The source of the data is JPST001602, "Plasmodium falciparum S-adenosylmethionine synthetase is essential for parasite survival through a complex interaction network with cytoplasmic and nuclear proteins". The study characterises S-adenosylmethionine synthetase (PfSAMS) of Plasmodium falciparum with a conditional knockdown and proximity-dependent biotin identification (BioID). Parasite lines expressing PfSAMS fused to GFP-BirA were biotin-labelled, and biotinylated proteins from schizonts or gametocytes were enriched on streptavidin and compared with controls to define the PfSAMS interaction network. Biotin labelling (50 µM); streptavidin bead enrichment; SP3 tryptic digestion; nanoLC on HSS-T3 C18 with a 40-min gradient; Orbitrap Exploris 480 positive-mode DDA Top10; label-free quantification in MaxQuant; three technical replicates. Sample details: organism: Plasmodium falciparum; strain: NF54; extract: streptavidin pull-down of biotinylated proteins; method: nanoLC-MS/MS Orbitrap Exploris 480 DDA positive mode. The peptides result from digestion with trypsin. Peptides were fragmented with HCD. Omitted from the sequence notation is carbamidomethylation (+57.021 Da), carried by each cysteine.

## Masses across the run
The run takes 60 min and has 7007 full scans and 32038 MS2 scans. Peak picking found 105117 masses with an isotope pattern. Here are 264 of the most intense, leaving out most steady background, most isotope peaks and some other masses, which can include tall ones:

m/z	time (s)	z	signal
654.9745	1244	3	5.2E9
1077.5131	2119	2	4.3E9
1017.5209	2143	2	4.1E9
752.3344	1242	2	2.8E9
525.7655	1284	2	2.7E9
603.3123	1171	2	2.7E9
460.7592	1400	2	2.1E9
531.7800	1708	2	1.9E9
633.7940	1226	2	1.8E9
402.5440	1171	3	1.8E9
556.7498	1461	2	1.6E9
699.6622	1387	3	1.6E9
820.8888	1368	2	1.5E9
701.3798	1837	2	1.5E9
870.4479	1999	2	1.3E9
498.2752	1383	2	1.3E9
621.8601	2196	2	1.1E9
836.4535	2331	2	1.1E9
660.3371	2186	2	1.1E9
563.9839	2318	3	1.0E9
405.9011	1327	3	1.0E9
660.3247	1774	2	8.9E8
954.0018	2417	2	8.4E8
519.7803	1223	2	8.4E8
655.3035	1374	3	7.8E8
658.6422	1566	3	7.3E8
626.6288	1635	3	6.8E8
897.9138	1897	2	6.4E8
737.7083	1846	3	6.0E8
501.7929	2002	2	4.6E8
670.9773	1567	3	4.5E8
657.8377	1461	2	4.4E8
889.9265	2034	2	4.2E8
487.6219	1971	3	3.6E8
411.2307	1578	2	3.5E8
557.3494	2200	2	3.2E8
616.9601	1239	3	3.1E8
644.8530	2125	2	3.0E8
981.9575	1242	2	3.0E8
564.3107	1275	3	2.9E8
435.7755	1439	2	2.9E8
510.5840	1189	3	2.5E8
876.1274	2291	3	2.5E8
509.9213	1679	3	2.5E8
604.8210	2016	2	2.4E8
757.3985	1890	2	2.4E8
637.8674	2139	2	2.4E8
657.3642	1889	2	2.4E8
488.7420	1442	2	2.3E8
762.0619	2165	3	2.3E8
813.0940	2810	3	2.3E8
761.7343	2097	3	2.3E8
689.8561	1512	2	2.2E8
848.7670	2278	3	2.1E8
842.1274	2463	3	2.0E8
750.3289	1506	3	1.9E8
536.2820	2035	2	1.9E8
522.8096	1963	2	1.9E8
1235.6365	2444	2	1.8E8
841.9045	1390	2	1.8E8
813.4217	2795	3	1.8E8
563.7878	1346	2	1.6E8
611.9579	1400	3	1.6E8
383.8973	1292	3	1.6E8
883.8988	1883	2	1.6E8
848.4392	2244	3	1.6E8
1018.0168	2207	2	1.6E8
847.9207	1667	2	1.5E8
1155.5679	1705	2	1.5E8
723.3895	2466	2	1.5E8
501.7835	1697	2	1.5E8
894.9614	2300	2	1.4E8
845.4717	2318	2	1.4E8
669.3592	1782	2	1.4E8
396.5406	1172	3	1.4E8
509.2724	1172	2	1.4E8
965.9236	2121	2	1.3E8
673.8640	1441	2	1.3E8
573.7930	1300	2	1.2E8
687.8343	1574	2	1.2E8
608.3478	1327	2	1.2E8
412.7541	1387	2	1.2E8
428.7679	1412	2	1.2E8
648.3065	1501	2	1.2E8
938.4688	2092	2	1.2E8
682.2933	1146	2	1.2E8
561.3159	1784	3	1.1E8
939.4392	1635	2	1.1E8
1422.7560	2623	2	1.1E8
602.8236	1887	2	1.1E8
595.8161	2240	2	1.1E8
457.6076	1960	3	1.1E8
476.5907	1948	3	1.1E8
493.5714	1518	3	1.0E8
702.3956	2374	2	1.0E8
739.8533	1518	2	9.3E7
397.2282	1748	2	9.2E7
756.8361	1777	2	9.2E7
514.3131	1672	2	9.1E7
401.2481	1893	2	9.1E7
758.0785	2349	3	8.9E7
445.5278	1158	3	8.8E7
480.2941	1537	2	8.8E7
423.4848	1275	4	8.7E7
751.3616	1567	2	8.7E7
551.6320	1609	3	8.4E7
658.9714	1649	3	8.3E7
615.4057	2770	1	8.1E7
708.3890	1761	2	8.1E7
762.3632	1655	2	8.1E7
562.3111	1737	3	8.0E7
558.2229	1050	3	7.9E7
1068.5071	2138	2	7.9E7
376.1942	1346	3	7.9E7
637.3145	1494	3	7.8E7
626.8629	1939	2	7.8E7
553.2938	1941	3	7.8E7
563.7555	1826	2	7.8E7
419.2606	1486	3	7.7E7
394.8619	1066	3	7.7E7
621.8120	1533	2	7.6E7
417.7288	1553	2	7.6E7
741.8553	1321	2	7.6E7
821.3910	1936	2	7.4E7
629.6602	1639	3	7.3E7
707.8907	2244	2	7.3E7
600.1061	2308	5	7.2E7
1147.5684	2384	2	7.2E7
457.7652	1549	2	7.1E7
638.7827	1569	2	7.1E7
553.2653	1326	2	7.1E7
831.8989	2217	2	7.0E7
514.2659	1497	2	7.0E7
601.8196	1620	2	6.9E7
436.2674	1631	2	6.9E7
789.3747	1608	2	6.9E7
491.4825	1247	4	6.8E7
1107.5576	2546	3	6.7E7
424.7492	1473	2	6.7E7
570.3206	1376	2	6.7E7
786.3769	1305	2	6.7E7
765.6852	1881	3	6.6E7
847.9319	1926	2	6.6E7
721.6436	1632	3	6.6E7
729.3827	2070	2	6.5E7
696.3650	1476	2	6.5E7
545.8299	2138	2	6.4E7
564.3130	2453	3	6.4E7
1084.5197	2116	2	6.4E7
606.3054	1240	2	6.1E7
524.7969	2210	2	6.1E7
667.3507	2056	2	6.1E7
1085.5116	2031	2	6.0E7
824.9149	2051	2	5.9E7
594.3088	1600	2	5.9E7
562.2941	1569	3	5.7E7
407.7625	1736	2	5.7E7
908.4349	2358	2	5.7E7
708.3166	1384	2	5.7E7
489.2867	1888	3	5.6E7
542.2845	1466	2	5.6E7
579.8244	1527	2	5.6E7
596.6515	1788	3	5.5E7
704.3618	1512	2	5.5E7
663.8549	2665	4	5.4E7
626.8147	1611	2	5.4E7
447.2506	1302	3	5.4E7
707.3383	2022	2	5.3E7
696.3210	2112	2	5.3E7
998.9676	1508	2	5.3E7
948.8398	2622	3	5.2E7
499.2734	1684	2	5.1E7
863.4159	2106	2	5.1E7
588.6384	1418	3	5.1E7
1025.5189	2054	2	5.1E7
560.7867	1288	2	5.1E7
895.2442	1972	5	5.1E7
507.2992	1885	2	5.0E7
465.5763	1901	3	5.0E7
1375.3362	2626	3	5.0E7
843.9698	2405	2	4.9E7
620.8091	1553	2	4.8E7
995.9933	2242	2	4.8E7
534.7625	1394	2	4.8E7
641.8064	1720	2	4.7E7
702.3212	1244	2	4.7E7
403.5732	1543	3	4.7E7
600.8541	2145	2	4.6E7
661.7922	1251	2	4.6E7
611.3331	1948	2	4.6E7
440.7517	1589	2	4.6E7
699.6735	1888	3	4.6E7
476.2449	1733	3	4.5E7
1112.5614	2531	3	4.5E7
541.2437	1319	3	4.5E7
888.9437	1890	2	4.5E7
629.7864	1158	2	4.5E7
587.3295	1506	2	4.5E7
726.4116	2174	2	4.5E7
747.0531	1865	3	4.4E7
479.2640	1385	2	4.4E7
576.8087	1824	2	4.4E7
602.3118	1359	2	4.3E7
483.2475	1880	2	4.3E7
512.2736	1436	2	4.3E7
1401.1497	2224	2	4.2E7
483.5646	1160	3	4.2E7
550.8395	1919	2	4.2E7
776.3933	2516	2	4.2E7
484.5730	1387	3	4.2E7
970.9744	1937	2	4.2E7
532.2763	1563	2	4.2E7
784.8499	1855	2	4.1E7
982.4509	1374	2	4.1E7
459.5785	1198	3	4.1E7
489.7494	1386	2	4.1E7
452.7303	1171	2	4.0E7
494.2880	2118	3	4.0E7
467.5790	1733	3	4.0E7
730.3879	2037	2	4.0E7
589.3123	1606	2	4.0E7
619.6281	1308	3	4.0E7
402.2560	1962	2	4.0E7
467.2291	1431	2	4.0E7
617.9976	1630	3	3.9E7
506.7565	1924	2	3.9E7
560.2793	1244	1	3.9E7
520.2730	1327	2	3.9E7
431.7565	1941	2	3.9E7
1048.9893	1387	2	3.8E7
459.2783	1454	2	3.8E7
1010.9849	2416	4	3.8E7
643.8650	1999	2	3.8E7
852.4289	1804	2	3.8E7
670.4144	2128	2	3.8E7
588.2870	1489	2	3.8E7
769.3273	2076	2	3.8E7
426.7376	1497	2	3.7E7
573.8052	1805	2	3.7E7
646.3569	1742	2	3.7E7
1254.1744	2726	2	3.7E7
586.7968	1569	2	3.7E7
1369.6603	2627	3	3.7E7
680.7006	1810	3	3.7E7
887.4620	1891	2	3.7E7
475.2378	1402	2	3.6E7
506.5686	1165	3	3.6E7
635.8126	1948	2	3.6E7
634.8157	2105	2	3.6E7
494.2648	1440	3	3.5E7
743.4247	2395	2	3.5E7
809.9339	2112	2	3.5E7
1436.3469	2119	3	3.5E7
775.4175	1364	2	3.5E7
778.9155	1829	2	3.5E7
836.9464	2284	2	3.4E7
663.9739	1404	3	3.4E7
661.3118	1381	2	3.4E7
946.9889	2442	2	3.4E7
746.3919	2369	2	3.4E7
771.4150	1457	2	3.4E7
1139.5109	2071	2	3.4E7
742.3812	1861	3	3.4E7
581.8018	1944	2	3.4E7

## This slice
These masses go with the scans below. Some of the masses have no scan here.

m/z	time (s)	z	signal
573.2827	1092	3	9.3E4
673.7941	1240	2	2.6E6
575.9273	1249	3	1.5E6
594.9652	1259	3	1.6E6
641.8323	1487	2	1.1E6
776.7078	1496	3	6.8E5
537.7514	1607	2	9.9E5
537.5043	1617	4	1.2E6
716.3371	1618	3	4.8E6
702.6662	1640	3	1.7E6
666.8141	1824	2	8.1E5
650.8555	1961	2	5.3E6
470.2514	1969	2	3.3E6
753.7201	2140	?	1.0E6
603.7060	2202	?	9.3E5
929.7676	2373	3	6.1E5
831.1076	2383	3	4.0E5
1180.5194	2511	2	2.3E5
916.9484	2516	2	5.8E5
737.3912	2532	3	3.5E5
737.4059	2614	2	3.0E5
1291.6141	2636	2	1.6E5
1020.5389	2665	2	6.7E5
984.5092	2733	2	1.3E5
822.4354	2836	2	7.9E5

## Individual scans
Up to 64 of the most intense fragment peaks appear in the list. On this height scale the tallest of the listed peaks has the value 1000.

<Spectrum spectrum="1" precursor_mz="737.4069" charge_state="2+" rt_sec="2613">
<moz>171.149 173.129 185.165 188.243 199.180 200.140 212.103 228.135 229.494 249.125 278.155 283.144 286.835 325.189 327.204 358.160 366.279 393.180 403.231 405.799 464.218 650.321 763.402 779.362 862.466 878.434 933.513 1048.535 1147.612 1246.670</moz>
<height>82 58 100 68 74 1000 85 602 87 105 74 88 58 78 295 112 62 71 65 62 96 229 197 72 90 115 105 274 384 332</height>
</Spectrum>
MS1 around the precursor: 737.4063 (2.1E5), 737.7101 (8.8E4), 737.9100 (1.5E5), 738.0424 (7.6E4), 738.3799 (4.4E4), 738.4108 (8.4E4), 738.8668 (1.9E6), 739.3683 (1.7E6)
Sequence: NIVVDAVLSVADMK
Confidence: high
Fragment matches: 200.14 is a2 | 228.14 is b2 | 278.16 is y2 | 327.20 is b3 | 393.18 is y3 | 464.22 is y4 | 650.32 is y6 | 763.40 is y7 | 862.47 is y8 | 933.51 is y9 | 1048.54 is y10 | 1147.61 is y11 | 1246.67 is y12

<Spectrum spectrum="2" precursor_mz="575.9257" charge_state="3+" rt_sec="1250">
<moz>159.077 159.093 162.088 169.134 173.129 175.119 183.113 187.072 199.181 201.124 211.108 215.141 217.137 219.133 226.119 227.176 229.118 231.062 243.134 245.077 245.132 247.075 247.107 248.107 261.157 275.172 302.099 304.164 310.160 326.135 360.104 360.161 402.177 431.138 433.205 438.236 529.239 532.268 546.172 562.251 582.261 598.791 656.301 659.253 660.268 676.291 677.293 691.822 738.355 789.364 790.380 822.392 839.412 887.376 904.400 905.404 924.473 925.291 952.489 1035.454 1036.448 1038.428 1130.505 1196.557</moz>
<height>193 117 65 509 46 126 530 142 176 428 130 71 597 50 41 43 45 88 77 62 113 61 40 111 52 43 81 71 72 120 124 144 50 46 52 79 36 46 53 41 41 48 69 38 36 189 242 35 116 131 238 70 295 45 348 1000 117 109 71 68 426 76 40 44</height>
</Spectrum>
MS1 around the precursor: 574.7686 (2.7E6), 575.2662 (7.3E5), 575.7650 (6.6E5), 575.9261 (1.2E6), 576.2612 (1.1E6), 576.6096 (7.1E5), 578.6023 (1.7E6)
Sequence: EVDADDEITYHYQK
Confidence: high
Fragment matches: 201.12 is a2 | 211.11 is b2-H2O | 229.12 is b2 | 275.17 is y2 | 326.14 is b3-H2O | 438.24 is y3 | 532.27 is y8-H2O 2+ | 598.79 is y9 2+ | 656.30 is y10 2+ | 691.82 is y11 2+ | 738.36 is y5 | 822.39 is y6-NH3 | 839.41 is y6 | 887.38 is b8 | 952.49 is y7 | 1196.56 is y9

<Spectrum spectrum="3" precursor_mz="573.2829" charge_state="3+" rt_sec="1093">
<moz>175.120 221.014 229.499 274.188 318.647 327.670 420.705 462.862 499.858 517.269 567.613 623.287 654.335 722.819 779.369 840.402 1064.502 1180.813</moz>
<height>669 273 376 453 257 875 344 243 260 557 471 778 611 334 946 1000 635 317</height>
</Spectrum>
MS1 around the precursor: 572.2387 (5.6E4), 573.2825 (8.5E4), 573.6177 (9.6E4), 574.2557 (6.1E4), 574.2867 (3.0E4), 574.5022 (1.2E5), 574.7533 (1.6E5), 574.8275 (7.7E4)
Sequence: (pyro)-QRPEEVGVGEHNEVR
Confidence: high
Fragment matches: 175.12 is y1 | 274.19 is y2 | 327.67 is y5 2+ | 420.71 is y7 2+ | 517.27 is y4 | 567.61 is parent-NH3 3+ | 623.29 is b5 | 654.34 is y5 | 722.82 is b13 2+ | 779.37 is b7 | 840.40 is y7 | 1064.50 is b10

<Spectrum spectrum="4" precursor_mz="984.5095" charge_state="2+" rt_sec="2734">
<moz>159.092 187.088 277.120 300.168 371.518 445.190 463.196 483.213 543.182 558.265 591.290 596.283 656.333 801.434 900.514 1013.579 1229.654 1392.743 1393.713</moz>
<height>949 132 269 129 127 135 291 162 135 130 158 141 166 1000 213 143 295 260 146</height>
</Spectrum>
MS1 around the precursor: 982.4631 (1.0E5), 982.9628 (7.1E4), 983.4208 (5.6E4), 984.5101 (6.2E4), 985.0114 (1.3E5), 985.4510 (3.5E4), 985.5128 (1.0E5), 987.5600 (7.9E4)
Sequence: EFWLYSELVPLTVEDK
Confidence: high
Fragment matches: 159.09 is immonium W | 277.12 is b2 | 300.17 is internal WL | 445.19 is b3-H2O | 463.20 is b3 | 558.27 is b4-H2O | 591.29 is y5 | 801.43 is y7 | 900.51 is y8 | 1013.58 is y9 | 1229.65 is y11 | 1392.74 is y12

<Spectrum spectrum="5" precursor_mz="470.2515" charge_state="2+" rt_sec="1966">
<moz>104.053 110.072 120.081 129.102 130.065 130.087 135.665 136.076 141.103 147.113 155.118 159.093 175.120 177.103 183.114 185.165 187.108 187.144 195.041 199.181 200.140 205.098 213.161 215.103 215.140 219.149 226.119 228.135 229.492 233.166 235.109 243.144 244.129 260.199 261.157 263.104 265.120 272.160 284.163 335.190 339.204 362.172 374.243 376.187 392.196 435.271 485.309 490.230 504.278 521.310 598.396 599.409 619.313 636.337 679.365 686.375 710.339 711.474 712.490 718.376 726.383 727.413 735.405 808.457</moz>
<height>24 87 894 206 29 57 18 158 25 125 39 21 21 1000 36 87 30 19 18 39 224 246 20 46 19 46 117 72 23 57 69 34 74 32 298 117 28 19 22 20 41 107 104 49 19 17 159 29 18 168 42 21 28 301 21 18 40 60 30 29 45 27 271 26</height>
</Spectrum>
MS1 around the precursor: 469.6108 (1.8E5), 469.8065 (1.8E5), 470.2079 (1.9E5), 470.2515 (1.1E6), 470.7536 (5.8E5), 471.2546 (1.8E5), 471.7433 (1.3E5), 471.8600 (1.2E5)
Sequence: GFVDFLNK
Confidence: high
Fragment matches: 120.08 is immonium F | 129.10 is y1-H2O | 130.09 is y1-NH3 | 147.11 is y1 | 177.10 is a2 | 187.11 is internal VD-CO | 200.14 is internal LN-CO | 205.10 is b2 | 215.10 is internal VD | 228.14 is internal LN | 235.11 is internal DF-CO | 243.14 is y2-H2O | 244.13 is y2-NH3 | 261.16 is y2 | 263.10 is internal DF | 362.17 is internal FVD | 374.24 is y3 | 376.19 is internal DFL | 490.23 is internal DFLN | 504.28 is y4-NH3 | 521.31 is y4 | 619.31 is y5-NH3 | 636.34 is y5 | 718.38 is y6-NH3 | 735.41 is y6

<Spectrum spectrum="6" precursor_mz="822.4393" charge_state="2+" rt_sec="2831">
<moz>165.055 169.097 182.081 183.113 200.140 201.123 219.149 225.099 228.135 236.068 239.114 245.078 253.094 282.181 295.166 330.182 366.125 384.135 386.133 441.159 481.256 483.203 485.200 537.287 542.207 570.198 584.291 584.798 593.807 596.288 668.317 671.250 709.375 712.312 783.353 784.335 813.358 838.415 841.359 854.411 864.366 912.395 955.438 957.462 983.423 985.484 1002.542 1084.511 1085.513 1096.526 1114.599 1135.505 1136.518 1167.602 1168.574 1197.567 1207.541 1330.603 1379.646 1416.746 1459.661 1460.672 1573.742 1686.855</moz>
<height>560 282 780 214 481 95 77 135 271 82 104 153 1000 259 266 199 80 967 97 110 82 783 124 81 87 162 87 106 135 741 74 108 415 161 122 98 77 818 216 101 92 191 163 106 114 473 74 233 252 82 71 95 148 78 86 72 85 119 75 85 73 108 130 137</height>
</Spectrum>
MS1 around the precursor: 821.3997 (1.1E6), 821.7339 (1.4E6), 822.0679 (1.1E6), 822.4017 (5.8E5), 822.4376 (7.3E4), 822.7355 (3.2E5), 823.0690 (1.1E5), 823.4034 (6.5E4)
Sequence: no peptide assigned

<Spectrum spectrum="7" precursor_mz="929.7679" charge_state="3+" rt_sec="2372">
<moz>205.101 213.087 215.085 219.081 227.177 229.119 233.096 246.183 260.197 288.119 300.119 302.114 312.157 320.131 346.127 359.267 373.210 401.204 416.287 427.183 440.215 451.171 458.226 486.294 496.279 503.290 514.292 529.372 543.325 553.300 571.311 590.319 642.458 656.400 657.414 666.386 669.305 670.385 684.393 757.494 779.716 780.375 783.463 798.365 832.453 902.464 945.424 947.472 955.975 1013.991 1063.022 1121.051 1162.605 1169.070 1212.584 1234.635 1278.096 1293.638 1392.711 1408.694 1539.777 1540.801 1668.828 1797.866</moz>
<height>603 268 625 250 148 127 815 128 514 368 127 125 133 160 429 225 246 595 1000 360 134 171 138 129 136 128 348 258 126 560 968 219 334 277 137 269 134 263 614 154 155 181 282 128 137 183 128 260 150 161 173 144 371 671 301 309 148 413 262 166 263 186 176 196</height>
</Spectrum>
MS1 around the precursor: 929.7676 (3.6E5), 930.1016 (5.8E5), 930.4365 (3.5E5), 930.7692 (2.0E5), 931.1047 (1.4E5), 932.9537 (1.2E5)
Sequence: MTMSPDVDLEEFVMSKDELSGADIK
Confidence: high
Fragment matches: 205.10 is a2 | 215.09 is b2-H2O | 233.10 is b2 | 260.20 is y2 | 300.12 is internal SPD | 312.16 is internal PDV | 320.13 is internal TMS | 346.13 is b3-H2O | 427.18 is internal PDVD | 451.17 is b4 | 503.29 is y5 | 590.32 is y6 | 832.45 is y8 | 947.47 is y9 | 955.98 is y17 2+ | 1063.02 is y19 2+ | 1162.61 is y11 | 1169.07 is y21 2+ | 1212.58 is y22 2+ | 1278.10 is y23 2+ | 1293.64 is y12 | 1392.71 is y13 | 1539.78 is y14 | 1668.83 is y15 | 1797.87 is y16

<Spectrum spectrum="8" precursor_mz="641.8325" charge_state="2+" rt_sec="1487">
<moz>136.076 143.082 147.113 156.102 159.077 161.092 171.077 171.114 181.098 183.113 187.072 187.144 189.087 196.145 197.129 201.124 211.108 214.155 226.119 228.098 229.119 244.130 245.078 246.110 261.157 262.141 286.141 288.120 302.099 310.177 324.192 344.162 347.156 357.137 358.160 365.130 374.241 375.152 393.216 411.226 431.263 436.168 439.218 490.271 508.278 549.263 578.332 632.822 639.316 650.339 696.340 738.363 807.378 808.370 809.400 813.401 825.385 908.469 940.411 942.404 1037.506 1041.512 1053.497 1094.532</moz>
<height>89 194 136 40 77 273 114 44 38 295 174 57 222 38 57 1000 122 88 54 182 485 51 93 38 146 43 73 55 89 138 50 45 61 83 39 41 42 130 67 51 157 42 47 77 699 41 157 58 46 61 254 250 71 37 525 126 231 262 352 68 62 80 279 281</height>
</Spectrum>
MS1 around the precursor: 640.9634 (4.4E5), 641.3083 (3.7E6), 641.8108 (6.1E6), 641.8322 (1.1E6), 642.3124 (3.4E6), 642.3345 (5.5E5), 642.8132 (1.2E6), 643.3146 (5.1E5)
Sequence: QIDIYTTSVDK
Confidence: fairly high
Fragment matches: 136.08 is immonium Y | 147.11 is y1 | 214.16 is a2 | 244.13 is y2-H2O | 262.14 is y2 | 632.82 is parent-H2O 2+ | 650.34 is y6 | 813.40 is y7 | 908.47 is y8-H2O | 1041.51 is y9
Looks chimeric with: STGEVACFGLNK, charge 2, m/z 641.81; its peaks: 189.09 is b2 | 246.11 is b3 | 261.16 is y2 | 374.24 is y3 | 375.15 is b4 | 431.26 is y4 | 578.33 is y5 | 738.36 is y6 | 809.40 is y7 | 1037.51 is y9 | 1094.53 is y10

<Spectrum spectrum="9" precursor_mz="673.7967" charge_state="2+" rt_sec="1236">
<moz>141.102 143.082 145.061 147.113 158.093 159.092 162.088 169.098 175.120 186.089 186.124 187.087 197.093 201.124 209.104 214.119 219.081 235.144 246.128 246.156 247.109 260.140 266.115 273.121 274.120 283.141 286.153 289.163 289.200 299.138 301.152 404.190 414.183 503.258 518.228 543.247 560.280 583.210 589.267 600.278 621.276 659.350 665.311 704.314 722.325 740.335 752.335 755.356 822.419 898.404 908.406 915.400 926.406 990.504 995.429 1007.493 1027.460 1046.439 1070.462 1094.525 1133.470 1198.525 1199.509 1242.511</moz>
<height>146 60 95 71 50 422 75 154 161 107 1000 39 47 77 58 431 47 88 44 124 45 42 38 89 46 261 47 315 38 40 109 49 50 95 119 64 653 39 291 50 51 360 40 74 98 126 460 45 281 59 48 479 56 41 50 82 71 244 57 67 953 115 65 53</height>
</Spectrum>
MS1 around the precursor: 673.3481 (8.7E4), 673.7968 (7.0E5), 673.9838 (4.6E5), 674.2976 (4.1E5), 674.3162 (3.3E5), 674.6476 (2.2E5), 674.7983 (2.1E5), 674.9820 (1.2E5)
Sequence: NVSMYYANDGGR
Confidence: high
Fragment matches: 158.09 is y1-NH3 | 175.12 is y1 | 186.09 is internal AN | 186.12 is a2 | 197.09 is b2-NH3 | 214.12 is b2 | 219.08 is internal SM | 283.14 is b3-H2O | 289.16 is y3 | 301.15 is b3 | 404.19 is y4 | 414.18 is b4-H2O | 518.23 is y5 | 589.27 is y6 | 752.34 is y7 | 915.40 is y8 | 1046.44 is y9 | 1133.47 is y10

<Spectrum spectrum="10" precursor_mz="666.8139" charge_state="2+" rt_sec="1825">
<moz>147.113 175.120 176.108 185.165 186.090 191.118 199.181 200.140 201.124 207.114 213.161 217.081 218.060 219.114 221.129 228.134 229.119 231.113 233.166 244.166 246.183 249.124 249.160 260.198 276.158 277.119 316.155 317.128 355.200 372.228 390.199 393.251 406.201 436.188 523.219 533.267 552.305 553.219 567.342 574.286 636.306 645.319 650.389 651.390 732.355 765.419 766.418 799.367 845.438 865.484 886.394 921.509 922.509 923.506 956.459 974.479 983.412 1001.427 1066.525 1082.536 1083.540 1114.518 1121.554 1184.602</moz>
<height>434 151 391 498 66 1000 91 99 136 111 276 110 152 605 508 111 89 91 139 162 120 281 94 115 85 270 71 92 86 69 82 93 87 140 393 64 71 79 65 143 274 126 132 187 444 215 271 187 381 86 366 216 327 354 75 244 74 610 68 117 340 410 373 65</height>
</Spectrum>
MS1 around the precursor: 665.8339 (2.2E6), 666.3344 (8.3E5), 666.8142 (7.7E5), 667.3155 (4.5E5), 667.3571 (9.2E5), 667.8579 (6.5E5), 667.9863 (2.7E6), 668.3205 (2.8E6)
Sequence: AFLDSYLSCEK
Confidence: high
Fragment matches: 147.11 is y1 | 191.12 is a2 | 219.11 is b2 | 276.16 is y2 | 436.19 is y3 | 523.22 is y4 | 636.31 is y5 | 799.37 is y6 | 886.39 is y7 | 983.41 is y8-H2O | 1001.43 is y8 | 1114.52 is y9
Looks chimeric with: LVFELSASDQPK, charge 2, m/z 667.36; its peaks: 213.16 is b2 | 244.17 is y2 | 372.23 is y3 | 574.29 is y5 | 645.32 is y6 | 732.36 is y7 | 845.44 is y8 | 974.48 is y9 | 1121.55 is y10

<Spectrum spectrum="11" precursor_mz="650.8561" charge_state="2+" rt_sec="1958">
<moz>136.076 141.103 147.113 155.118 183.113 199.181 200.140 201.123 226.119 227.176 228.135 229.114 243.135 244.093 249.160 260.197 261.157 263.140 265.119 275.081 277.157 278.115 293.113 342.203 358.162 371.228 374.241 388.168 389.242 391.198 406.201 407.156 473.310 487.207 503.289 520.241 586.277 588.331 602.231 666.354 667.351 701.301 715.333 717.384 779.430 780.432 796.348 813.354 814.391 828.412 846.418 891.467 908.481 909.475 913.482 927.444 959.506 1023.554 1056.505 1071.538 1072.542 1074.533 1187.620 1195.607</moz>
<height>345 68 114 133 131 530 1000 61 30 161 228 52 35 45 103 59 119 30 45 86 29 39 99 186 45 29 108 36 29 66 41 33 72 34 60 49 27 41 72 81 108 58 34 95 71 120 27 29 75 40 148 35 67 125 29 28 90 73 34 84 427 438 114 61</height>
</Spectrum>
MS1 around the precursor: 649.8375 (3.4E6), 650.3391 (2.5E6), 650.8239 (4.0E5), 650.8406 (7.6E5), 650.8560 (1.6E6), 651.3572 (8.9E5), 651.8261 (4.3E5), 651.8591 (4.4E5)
Sequence: ILDLEEDVLNK
Confidence: high
Fragment matches: 147.11 is y1 | 199.18 is a2 | 227.18 is b2 | 261.16 is y2 | 342.20 is b3 | 358.16 is internal DLE | 374.24 is y3 | 473.31 is y4 | 487.21 is internal DLEE | 588.33 is y5 | 717.38 is y6 | 846.42 is y7 | 959.51 is y8 | 1074.53 is y9 | 1187.62 is y10
Looks chimeric with: NIYEIYNELK, charge 2, m/z 649.84; its peaks: 228.14 is b2 | 260.20 is y2 | 389.24 is y3 | 391.20 is b3 | 520.24 is b4 | 779.43 is y6 | 908.48 is y7 | 1071.54 is y8

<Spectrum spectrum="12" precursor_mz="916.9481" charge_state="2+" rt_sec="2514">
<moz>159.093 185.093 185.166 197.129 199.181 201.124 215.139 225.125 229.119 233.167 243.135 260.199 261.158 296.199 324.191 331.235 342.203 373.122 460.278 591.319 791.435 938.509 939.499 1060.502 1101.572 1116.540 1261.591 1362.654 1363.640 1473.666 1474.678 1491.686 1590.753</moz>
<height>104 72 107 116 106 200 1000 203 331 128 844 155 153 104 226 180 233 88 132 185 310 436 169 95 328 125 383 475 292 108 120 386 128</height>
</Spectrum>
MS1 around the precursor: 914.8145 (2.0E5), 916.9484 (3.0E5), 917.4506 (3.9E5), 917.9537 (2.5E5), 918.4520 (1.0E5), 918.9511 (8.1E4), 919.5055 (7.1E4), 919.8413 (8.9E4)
Sequence: ELVETCYFSLMEAIK
Confidence: high
Fragment matches: 201.12 is internal SL | 215.14 is a2 | 225.13 is b2-H2O | 229.12 is internal VE | 243.14 is b2 | 260.20 is y2 | 324.19 is b3-H2O | 331.24 is y3 | 342.20 is b3 | 460.28 is y4 | 591.32 is y5 | 791.44 is y7 | 938.51 is y8 | 1101.57 is y9 | 1261.59 is y10 | 1362.65 is y11 | 1473.67 is y12-H2O | 1474.68 is y12-NH3 | 1491.69 is y12 | 1590.75 is y13

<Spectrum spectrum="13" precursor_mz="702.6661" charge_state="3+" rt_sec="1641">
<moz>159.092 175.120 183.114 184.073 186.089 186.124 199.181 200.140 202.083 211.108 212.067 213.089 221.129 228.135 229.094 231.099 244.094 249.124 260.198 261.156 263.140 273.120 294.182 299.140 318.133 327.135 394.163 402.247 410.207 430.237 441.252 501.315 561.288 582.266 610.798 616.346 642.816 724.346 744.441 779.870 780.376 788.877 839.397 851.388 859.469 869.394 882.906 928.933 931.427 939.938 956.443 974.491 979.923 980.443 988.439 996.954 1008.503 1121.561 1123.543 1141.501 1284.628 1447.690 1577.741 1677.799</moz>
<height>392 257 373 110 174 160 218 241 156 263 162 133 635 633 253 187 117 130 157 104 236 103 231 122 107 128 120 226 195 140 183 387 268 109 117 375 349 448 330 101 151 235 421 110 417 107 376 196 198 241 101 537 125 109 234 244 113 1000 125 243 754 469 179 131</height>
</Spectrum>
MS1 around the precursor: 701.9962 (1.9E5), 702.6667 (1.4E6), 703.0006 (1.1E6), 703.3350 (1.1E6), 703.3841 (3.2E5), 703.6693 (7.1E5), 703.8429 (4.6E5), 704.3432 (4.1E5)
Sequence: INNSTEYYFDDKDVLNR
Confidence: high
Fragment matches: 175.12 is y1 | 184.07 is internal NS-H2O | 200.14 is a2 | 202.08 is internal NS | 211.11 is b2-NH3 | 213.09 is internal TE-H2O | 228.14 is b2 | 229.09 is internal NN | 231.10 is internal TE | 299.14 is internal YY-CO | 318.13 is internal STE | 327.14 is internal YY | 394.16 is internal TEY | 402.25 is y3 | 430.24 is y7 2+ | 501.32 is y4 | 561.29 is y9 2+ | 616.35 is y5 | 642.82 is y10 2+ | 724.35 is y11 2+ | 744.44 is y6 | 779.87 is y12-H2O 2+ | 780.38 is y12-H2O 2+ isotope | 788.88 is y12 2+ | 839.40 is y13 2+ | 859.47 is y7 | 882.91 is y14 2+ | 931.43 is y15-NH3 2+ | 939.94 is y15 2+ | 974.49 is y8 | 988.44 is y16-NH3 2+ | 996.95 is y16 2+ | 1121.56 is y9 | 1284.63 is y10 | 1447.69 is y11 | 1677.80 is y13

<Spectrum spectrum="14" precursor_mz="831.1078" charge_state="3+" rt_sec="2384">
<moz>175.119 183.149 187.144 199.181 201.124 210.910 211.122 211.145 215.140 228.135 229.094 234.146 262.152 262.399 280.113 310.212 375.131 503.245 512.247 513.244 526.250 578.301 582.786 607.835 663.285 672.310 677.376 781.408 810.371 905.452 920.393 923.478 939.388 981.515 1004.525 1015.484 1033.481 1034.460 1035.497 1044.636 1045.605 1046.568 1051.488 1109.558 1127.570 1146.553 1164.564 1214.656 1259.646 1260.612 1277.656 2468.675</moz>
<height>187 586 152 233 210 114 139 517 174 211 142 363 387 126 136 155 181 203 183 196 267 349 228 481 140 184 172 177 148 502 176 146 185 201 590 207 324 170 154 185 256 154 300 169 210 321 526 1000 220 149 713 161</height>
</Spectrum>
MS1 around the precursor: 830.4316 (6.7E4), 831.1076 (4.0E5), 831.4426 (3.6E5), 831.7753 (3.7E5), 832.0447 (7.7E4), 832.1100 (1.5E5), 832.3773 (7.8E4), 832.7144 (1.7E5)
Sequence: EEQNQAHTILLPLVNNVMNVSK
Confidence: fairly high
Fragment matches: 183.15 is internal LP-CO | 187.14 is internal TI-CO | 211.15 is internal LP | 215.14 is internal TI | 229.09 is internal NN | 234.15 is y2 | 310.21 is internal PLV | 526.25 is b9 2+ | 578.30 is y5 | 582.79 is b10 2+ | 607.84 is y11 2+ | 677.38 is y6 | 905.45 is y8 | 920.39 is b8-H2O | 1004.53 is y9 | 1033.48 is b9-H2O | 1034.46 is b9-NH3 | 1051.49 is b9 | 1146.55 is b10-H2O | 1164.56 is b10 | 1214.66 is y11 | 1259.65 is b11-H2O | 1260.61 is b11-NH3 | 1277.66 is b11

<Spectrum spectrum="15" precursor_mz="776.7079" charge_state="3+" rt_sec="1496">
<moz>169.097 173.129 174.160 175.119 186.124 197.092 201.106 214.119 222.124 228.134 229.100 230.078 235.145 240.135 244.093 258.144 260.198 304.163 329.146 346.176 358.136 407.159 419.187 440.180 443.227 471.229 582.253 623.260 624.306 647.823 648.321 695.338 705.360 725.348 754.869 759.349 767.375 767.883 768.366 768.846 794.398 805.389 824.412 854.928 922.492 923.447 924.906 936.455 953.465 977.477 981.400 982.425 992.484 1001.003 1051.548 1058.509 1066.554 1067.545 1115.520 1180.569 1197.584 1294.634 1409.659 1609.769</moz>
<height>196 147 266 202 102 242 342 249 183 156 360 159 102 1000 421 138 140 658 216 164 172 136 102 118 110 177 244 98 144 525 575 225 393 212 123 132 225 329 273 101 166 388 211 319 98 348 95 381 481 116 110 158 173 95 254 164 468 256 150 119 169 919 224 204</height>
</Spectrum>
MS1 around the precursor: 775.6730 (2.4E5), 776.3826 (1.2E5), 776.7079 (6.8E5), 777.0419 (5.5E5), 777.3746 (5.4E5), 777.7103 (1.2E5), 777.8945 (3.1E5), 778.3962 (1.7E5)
Sequence: VNDQYVTVDNEKEVIYDER
Confidence: high
Fragment matches: 175.12 is y1 | 186.12 is a2 | 197.09 is b2-NH3 | 214.12 is b2 | 230.08 is internal ND | 240.14 is internal EK-H2O | 244.09 is internal DQ | 258.14 is internal EK | 304.16 is y2 | 329.15 is b3 | 358.14 is internal NDQ | 407.16 is internal DQY | 419.19 is y3 | 440.18 is b4-NH3 | 582.25 is y4 | 647.82 is y10 2+ | 648.32 is y10 2+ isotope | 695.34 is y5 | 754.87 is y12 2+ | 759.35 is b13-NH3 2+ | 794.40 is y6 | 805.39 is y13 2+ | 854.93 is y14 2+ | 923.45 is y7 | 936.46 is y15 2+ | 1051.55 is y8 | 1294.63 is y10 | 1409.66 is y11 | 1609.77 is y13

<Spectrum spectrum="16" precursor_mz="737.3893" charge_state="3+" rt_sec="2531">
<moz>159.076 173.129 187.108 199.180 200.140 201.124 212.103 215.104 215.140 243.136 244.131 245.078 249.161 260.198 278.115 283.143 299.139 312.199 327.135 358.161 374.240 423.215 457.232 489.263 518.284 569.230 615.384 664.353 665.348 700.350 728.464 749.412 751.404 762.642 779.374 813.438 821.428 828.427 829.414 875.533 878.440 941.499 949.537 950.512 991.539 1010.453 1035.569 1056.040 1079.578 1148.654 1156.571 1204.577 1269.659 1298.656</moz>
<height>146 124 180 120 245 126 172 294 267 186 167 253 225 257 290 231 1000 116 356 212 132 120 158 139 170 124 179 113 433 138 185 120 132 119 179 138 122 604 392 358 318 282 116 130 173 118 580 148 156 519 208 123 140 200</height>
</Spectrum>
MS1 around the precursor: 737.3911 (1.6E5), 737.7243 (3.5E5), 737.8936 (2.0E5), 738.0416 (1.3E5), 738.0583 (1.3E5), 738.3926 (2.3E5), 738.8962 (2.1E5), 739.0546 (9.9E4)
Sequence: VDLEIDKVDELLYFEEIK
Confidence: high
Fragment matches: 187.11 is a2 | 215.10 is b2 | 260.20 is y2 | 358.16 is internal DLE | 457.23 is b4 | 518.28 is y4 | 569.23 is internal YFEE | 665.35 is y5 | 813.44 is b7 | 828.43 is y6 | 941.50 is y7 | 1056.04 is y17 2+ | 1156.57 is b10 | 1269.66 is b11 | 1298.66 is y10

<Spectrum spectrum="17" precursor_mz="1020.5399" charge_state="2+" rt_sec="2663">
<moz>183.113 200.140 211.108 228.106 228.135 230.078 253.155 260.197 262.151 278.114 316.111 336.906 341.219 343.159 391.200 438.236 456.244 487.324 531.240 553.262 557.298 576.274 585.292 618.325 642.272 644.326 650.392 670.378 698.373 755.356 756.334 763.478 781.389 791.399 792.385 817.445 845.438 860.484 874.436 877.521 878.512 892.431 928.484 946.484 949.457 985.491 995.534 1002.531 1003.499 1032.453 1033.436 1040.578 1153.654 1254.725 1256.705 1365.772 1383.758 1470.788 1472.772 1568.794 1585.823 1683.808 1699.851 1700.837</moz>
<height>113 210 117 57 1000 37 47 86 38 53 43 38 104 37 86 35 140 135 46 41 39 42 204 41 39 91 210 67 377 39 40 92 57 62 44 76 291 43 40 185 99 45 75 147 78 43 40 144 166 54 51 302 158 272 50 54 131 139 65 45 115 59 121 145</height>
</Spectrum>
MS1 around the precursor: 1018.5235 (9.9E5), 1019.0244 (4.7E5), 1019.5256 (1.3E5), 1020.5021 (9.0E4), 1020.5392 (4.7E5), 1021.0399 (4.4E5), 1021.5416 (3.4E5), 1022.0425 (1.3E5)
Sequence: INLNDSETLYNLYNLIK
Confidence: high
Fragment matches: 200.14 is a2 | 211.11 is b2-NH3 | 228.14 is b2 | 230.08 is internal ND | 260.20 is y2 | 278.11 is internal YN | 341.22 is b3 | 343.16 is internal LND | 391.20 is internal LYN | 438.24 is b4-NH3 | 487.32 is y4 | 553.26 is b5-NH3 | 650.39 is y5 | 763.48 is y6 | 860.48 is y7-NH3 | 877.52 is y7 | 1040.58 is y8 | 1153.65 is y9 | 1254.73 is y10 | 1383.76 is y11 | 1470.79 is y12 | 1568.79 is y13-NH3 | 1585.82 is y13 | 1699.85 is y14

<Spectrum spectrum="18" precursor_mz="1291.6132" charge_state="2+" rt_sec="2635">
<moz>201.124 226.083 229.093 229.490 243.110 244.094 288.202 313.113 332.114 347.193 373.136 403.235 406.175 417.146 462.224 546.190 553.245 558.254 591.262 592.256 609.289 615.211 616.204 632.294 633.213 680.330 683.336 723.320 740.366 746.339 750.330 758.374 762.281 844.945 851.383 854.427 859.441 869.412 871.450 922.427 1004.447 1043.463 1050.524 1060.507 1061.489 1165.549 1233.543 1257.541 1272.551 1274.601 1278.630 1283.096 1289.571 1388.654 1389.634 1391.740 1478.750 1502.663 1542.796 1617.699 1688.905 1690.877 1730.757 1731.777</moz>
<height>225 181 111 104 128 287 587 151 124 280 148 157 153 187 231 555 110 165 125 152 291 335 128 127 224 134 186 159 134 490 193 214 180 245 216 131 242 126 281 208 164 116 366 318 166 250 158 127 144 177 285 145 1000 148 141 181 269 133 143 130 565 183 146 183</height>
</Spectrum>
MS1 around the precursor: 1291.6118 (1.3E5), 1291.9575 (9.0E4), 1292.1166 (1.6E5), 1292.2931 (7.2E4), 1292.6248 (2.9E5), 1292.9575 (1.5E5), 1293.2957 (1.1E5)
Sequence: (ac)-MENESFNPLSLLDKNQAFDAEK
Confidence: high
Fragment matches: 347.19 is y3 | 373.14 is internal ENE | 417.15 is b3 | 462.22 is y4 | 546.19 is b4 | 592.26 is y5-NH3 | 609.29 is y5 | 615.21 is b5-H2O | 633.21 is b5 | 680.33 is y6 | 762.28 is b6-H2O | 844.95 is y15 2+ | 922.43 is y8 | 1050.52 is y9 | 1165.55 is y10 | 1278.63 is y11 | 1283.10 is parent-NH3 2+ | 1391.74 is y12 | 1478.75 is y13 | 1688.91 is y15
Looks chimeric with: SLISENNIINNVIDESFLQNNNVGGDNSINNDDIR, charge 3, m/z 1291.96; its peaks: 201.12 is b2 | 288.20 is y2 | 746.34 is y6 | 758.37 is b7 | 871.45 is b8 | 1060.51 is y9 | 1289.57 is y12

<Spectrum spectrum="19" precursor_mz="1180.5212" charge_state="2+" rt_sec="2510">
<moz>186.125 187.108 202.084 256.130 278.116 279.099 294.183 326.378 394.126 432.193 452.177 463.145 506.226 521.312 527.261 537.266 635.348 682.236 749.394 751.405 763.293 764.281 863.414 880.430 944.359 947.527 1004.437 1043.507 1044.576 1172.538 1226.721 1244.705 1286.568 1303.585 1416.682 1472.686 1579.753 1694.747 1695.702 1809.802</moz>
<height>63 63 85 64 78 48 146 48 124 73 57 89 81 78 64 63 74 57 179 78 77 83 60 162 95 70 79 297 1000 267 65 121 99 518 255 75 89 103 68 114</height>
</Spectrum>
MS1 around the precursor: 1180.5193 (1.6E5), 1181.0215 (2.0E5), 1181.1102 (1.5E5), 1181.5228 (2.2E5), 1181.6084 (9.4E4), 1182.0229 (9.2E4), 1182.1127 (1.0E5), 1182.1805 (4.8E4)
Sequence: VSSNYDDYIMEYMNNNLFK
Confidence: high
Fragment matches: 187.11 is b2 | 202.08 is internal SN | 256.13 is b3-H2O | 278.12 is internal NY | 279.10 is internal YD | 294.18 is y2 | 394.13 is internal YDD | 452.18 is internal SSNY | 521.31 is y4 | 635.35 is y5 | 749.39 is y6 | 763.29 is b7-H2O | 764.28 is b7-NH3 | 863.41 is y7-NH3 | 880.43 is y7 | 944.36 is b8 | 1043.51 is y8 | 1172.54 is y9 | 1286.57 is y10-NH3 | 1303.59 is y10 | 1416.68 is y11 | 1579.75 is y12 | 1694.75 is y13 | 1809.80 is y14
Looks chimeric with: NVMSLSENELSLPPLTVQDFK, charge 2, m/z 1181.11; its peaks: 432.19 is b4 | 537.27 is y4 | 947.53 is y8 | 1004.44 is b9 | 1044.58 is y9

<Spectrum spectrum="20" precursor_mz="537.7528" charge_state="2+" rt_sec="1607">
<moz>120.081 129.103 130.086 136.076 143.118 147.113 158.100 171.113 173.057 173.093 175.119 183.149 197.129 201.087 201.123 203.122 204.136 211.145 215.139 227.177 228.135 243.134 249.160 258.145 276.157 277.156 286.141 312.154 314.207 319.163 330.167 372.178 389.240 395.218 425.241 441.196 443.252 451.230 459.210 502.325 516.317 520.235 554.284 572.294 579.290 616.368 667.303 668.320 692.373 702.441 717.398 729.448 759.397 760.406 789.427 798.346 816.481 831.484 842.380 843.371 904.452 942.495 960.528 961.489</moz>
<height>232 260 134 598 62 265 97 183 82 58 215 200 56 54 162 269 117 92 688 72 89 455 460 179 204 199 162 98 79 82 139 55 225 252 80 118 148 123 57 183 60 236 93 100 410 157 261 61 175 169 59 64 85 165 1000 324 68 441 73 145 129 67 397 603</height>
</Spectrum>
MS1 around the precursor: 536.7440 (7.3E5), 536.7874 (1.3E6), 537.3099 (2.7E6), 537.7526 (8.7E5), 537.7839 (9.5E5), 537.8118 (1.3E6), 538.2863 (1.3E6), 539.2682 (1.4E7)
Sequence: LYMFGGSN(deam)GK
Confidence: high
Fragment matches: 120.08 is immonium F | 129.10 is y1-H2O | 130.09 is y1-NH3 | 136.08 is immonium Y | 147.11 is y1 | 204.14 is y2 | 249.16 is a2 | 277.16 is b2 | 319.16 is y3 | 520.24 is y6 | 667.30 is y7 | 798.35 is y8

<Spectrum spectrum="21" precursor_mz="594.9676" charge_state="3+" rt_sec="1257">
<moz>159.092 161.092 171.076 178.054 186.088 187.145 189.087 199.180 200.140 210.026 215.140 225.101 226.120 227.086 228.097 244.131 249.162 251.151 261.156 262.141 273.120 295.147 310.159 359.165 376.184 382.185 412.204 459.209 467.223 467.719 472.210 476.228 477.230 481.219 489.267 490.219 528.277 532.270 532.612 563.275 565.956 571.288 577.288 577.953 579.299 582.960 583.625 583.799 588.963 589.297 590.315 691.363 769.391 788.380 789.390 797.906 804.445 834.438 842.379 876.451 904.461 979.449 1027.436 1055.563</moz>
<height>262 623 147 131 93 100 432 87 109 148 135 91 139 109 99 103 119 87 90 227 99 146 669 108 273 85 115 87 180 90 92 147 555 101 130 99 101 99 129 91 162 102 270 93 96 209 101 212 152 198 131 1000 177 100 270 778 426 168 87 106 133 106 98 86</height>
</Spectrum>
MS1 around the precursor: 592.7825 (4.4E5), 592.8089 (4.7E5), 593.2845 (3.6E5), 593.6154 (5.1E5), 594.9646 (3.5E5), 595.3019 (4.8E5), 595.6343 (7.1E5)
Sequence: STGK(bio)QNHITITNDK
Confidence: fairly high
Fragment matches: 161.09 is a2 | 171.08 is b2-H2O | 187.15 is internal IT-CO | 189.09 is b2 | 215.14 is internal IT | 228.10 is b3-H2O | 244.13 is y2-H2O | 251.15 is internal HI | 262.14 is y2 | 376.18 is y3 | 412.20 is internal GK(bio) | 477.23 is y4 | 481.22 is b7-H2O 2+ | 490.22 is b7 2+ | 528.28 is y9 2+ | 532.27 is y12 3+ | 565.96 is y13 3+ | 583.80 is y10-NH3 2+ | 588.96 is parent-H2O 3+ | 589.30 is parent-NH3 3+ | 590.32 is y5 | 691.36 is y6 | 769.39 is y11 2+ | 789.39 is y12-NH3 2+ | 797.91 is y12 2+ | 804.45 is y7 | 842.38 is b6 | 979.45 is b7 | 1055.56 is y9

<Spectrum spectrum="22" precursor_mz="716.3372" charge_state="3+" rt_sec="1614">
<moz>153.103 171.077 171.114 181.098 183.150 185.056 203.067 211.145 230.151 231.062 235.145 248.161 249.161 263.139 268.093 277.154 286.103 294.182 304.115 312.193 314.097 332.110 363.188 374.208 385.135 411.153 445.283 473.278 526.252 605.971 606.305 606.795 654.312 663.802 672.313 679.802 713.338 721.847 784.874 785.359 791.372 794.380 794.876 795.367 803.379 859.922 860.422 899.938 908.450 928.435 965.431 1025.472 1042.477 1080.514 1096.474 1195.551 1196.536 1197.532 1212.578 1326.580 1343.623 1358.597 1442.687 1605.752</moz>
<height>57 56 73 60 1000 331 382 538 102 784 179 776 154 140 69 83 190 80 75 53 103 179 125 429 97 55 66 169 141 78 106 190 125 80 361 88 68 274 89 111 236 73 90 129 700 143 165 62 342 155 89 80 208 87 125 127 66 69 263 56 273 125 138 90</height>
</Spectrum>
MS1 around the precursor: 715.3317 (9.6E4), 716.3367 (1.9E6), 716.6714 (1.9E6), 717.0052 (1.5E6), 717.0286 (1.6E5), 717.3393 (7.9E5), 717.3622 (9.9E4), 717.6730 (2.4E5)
Sequence: DDTPIYVMGINHHQYDTK
Confidence: high
Fragment matches: 171.11 is internal GI | 183.15 is internal PI-CO | 203.07 is a2 | 211.15 is internal PI | 230.15 is y2-H2O | 231.06 is b2 | 235.15 is internal YV-CO | 248.16 is y2 | 249.16 is internal IY-CO | 263.14 is internal YV | 277.15 is internal IY | 294.18 is internal TPI-H2O | 304.12 is a3 | 312.19 is internal TPI | 314.10 is b3-H2O | 332.11 is b3 | 363.19 is y3 | 374.21 is internal PIY | 411.15 is b4-H2O | 473.28 is internal PIYV | 526.25 is y4 | 605.97 is y15 3+ | 606.31 is y15 3+ isotope | 606.80 is y10 2+ | 654.31 is y5 | 663.80 is y11-NH3 2+ | 672.31 is y11 2+ | 713.34 is y12-NH3 2+ | 721.85 is y12 2+ | 791.37 is y6 | 794.38 is y13-H2O 2+ | 794.88 is y13-H2O 2+ isotope | 803.38 is y13 2+ | 859.92 is y14 2+ | 860.42 is y14 2+ isotope | 899.94 is y15-NH3 2+ | 908.45 is y15 2+ | 928.44 is y7 | 1042.48 is y8 | 1195.55 is y10-NH3 | 1212.58 is y10 | 1343.62 is y11 | 1442.69 is y12 | 1605.75 is y13

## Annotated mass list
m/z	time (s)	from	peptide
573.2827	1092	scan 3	(pyro)-QRPEEVGVGEHNEVR
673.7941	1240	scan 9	NVSMYYANDGGR
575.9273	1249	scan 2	EVDADDEITYHYQK
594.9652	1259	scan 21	STGK(bio)QNHITITNDK
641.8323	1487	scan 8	QIDIYTTSVDK
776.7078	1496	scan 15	VNDQYVTVDNEKEVIYDER
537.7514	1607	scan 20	LYMFGGSN(deam)GK
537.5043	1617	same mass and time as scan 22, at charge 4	DDTPIYVMGINHHQYDTK
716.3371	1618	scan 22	DDTPIYVMGINHHQYDTK
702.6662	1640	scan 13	INNSTEYYFDDKDVLNR
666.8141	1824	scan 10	AFLDSYLSCEK
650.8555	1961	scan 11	ILDLEEDVLNK
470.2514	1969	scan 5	GFVDFLNK
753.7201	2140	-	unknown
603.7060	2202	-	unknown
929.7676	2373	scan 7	MTMSPDVDLEEFVMSKDELSGADIK
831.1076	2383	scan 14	EEQNQAHTILLPLVNNVMNVSK
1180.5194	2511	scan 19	VSSNYDDYIMEYMNNNLFK
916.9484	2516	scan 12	ELVETCYFSLMEAIK
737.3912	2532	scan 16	VDLEIDKVDELLYFEEIK
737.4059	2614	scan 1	NIVVDAVLSVADMK
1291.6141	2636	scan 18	(ac)-MENESFNPLSLLDKNQAFDAEK
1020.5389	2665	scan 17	INLNDSETLYNLYNLIK
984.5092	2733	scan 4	EFWLYSELVPLTVEDK
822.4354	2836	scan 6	unknown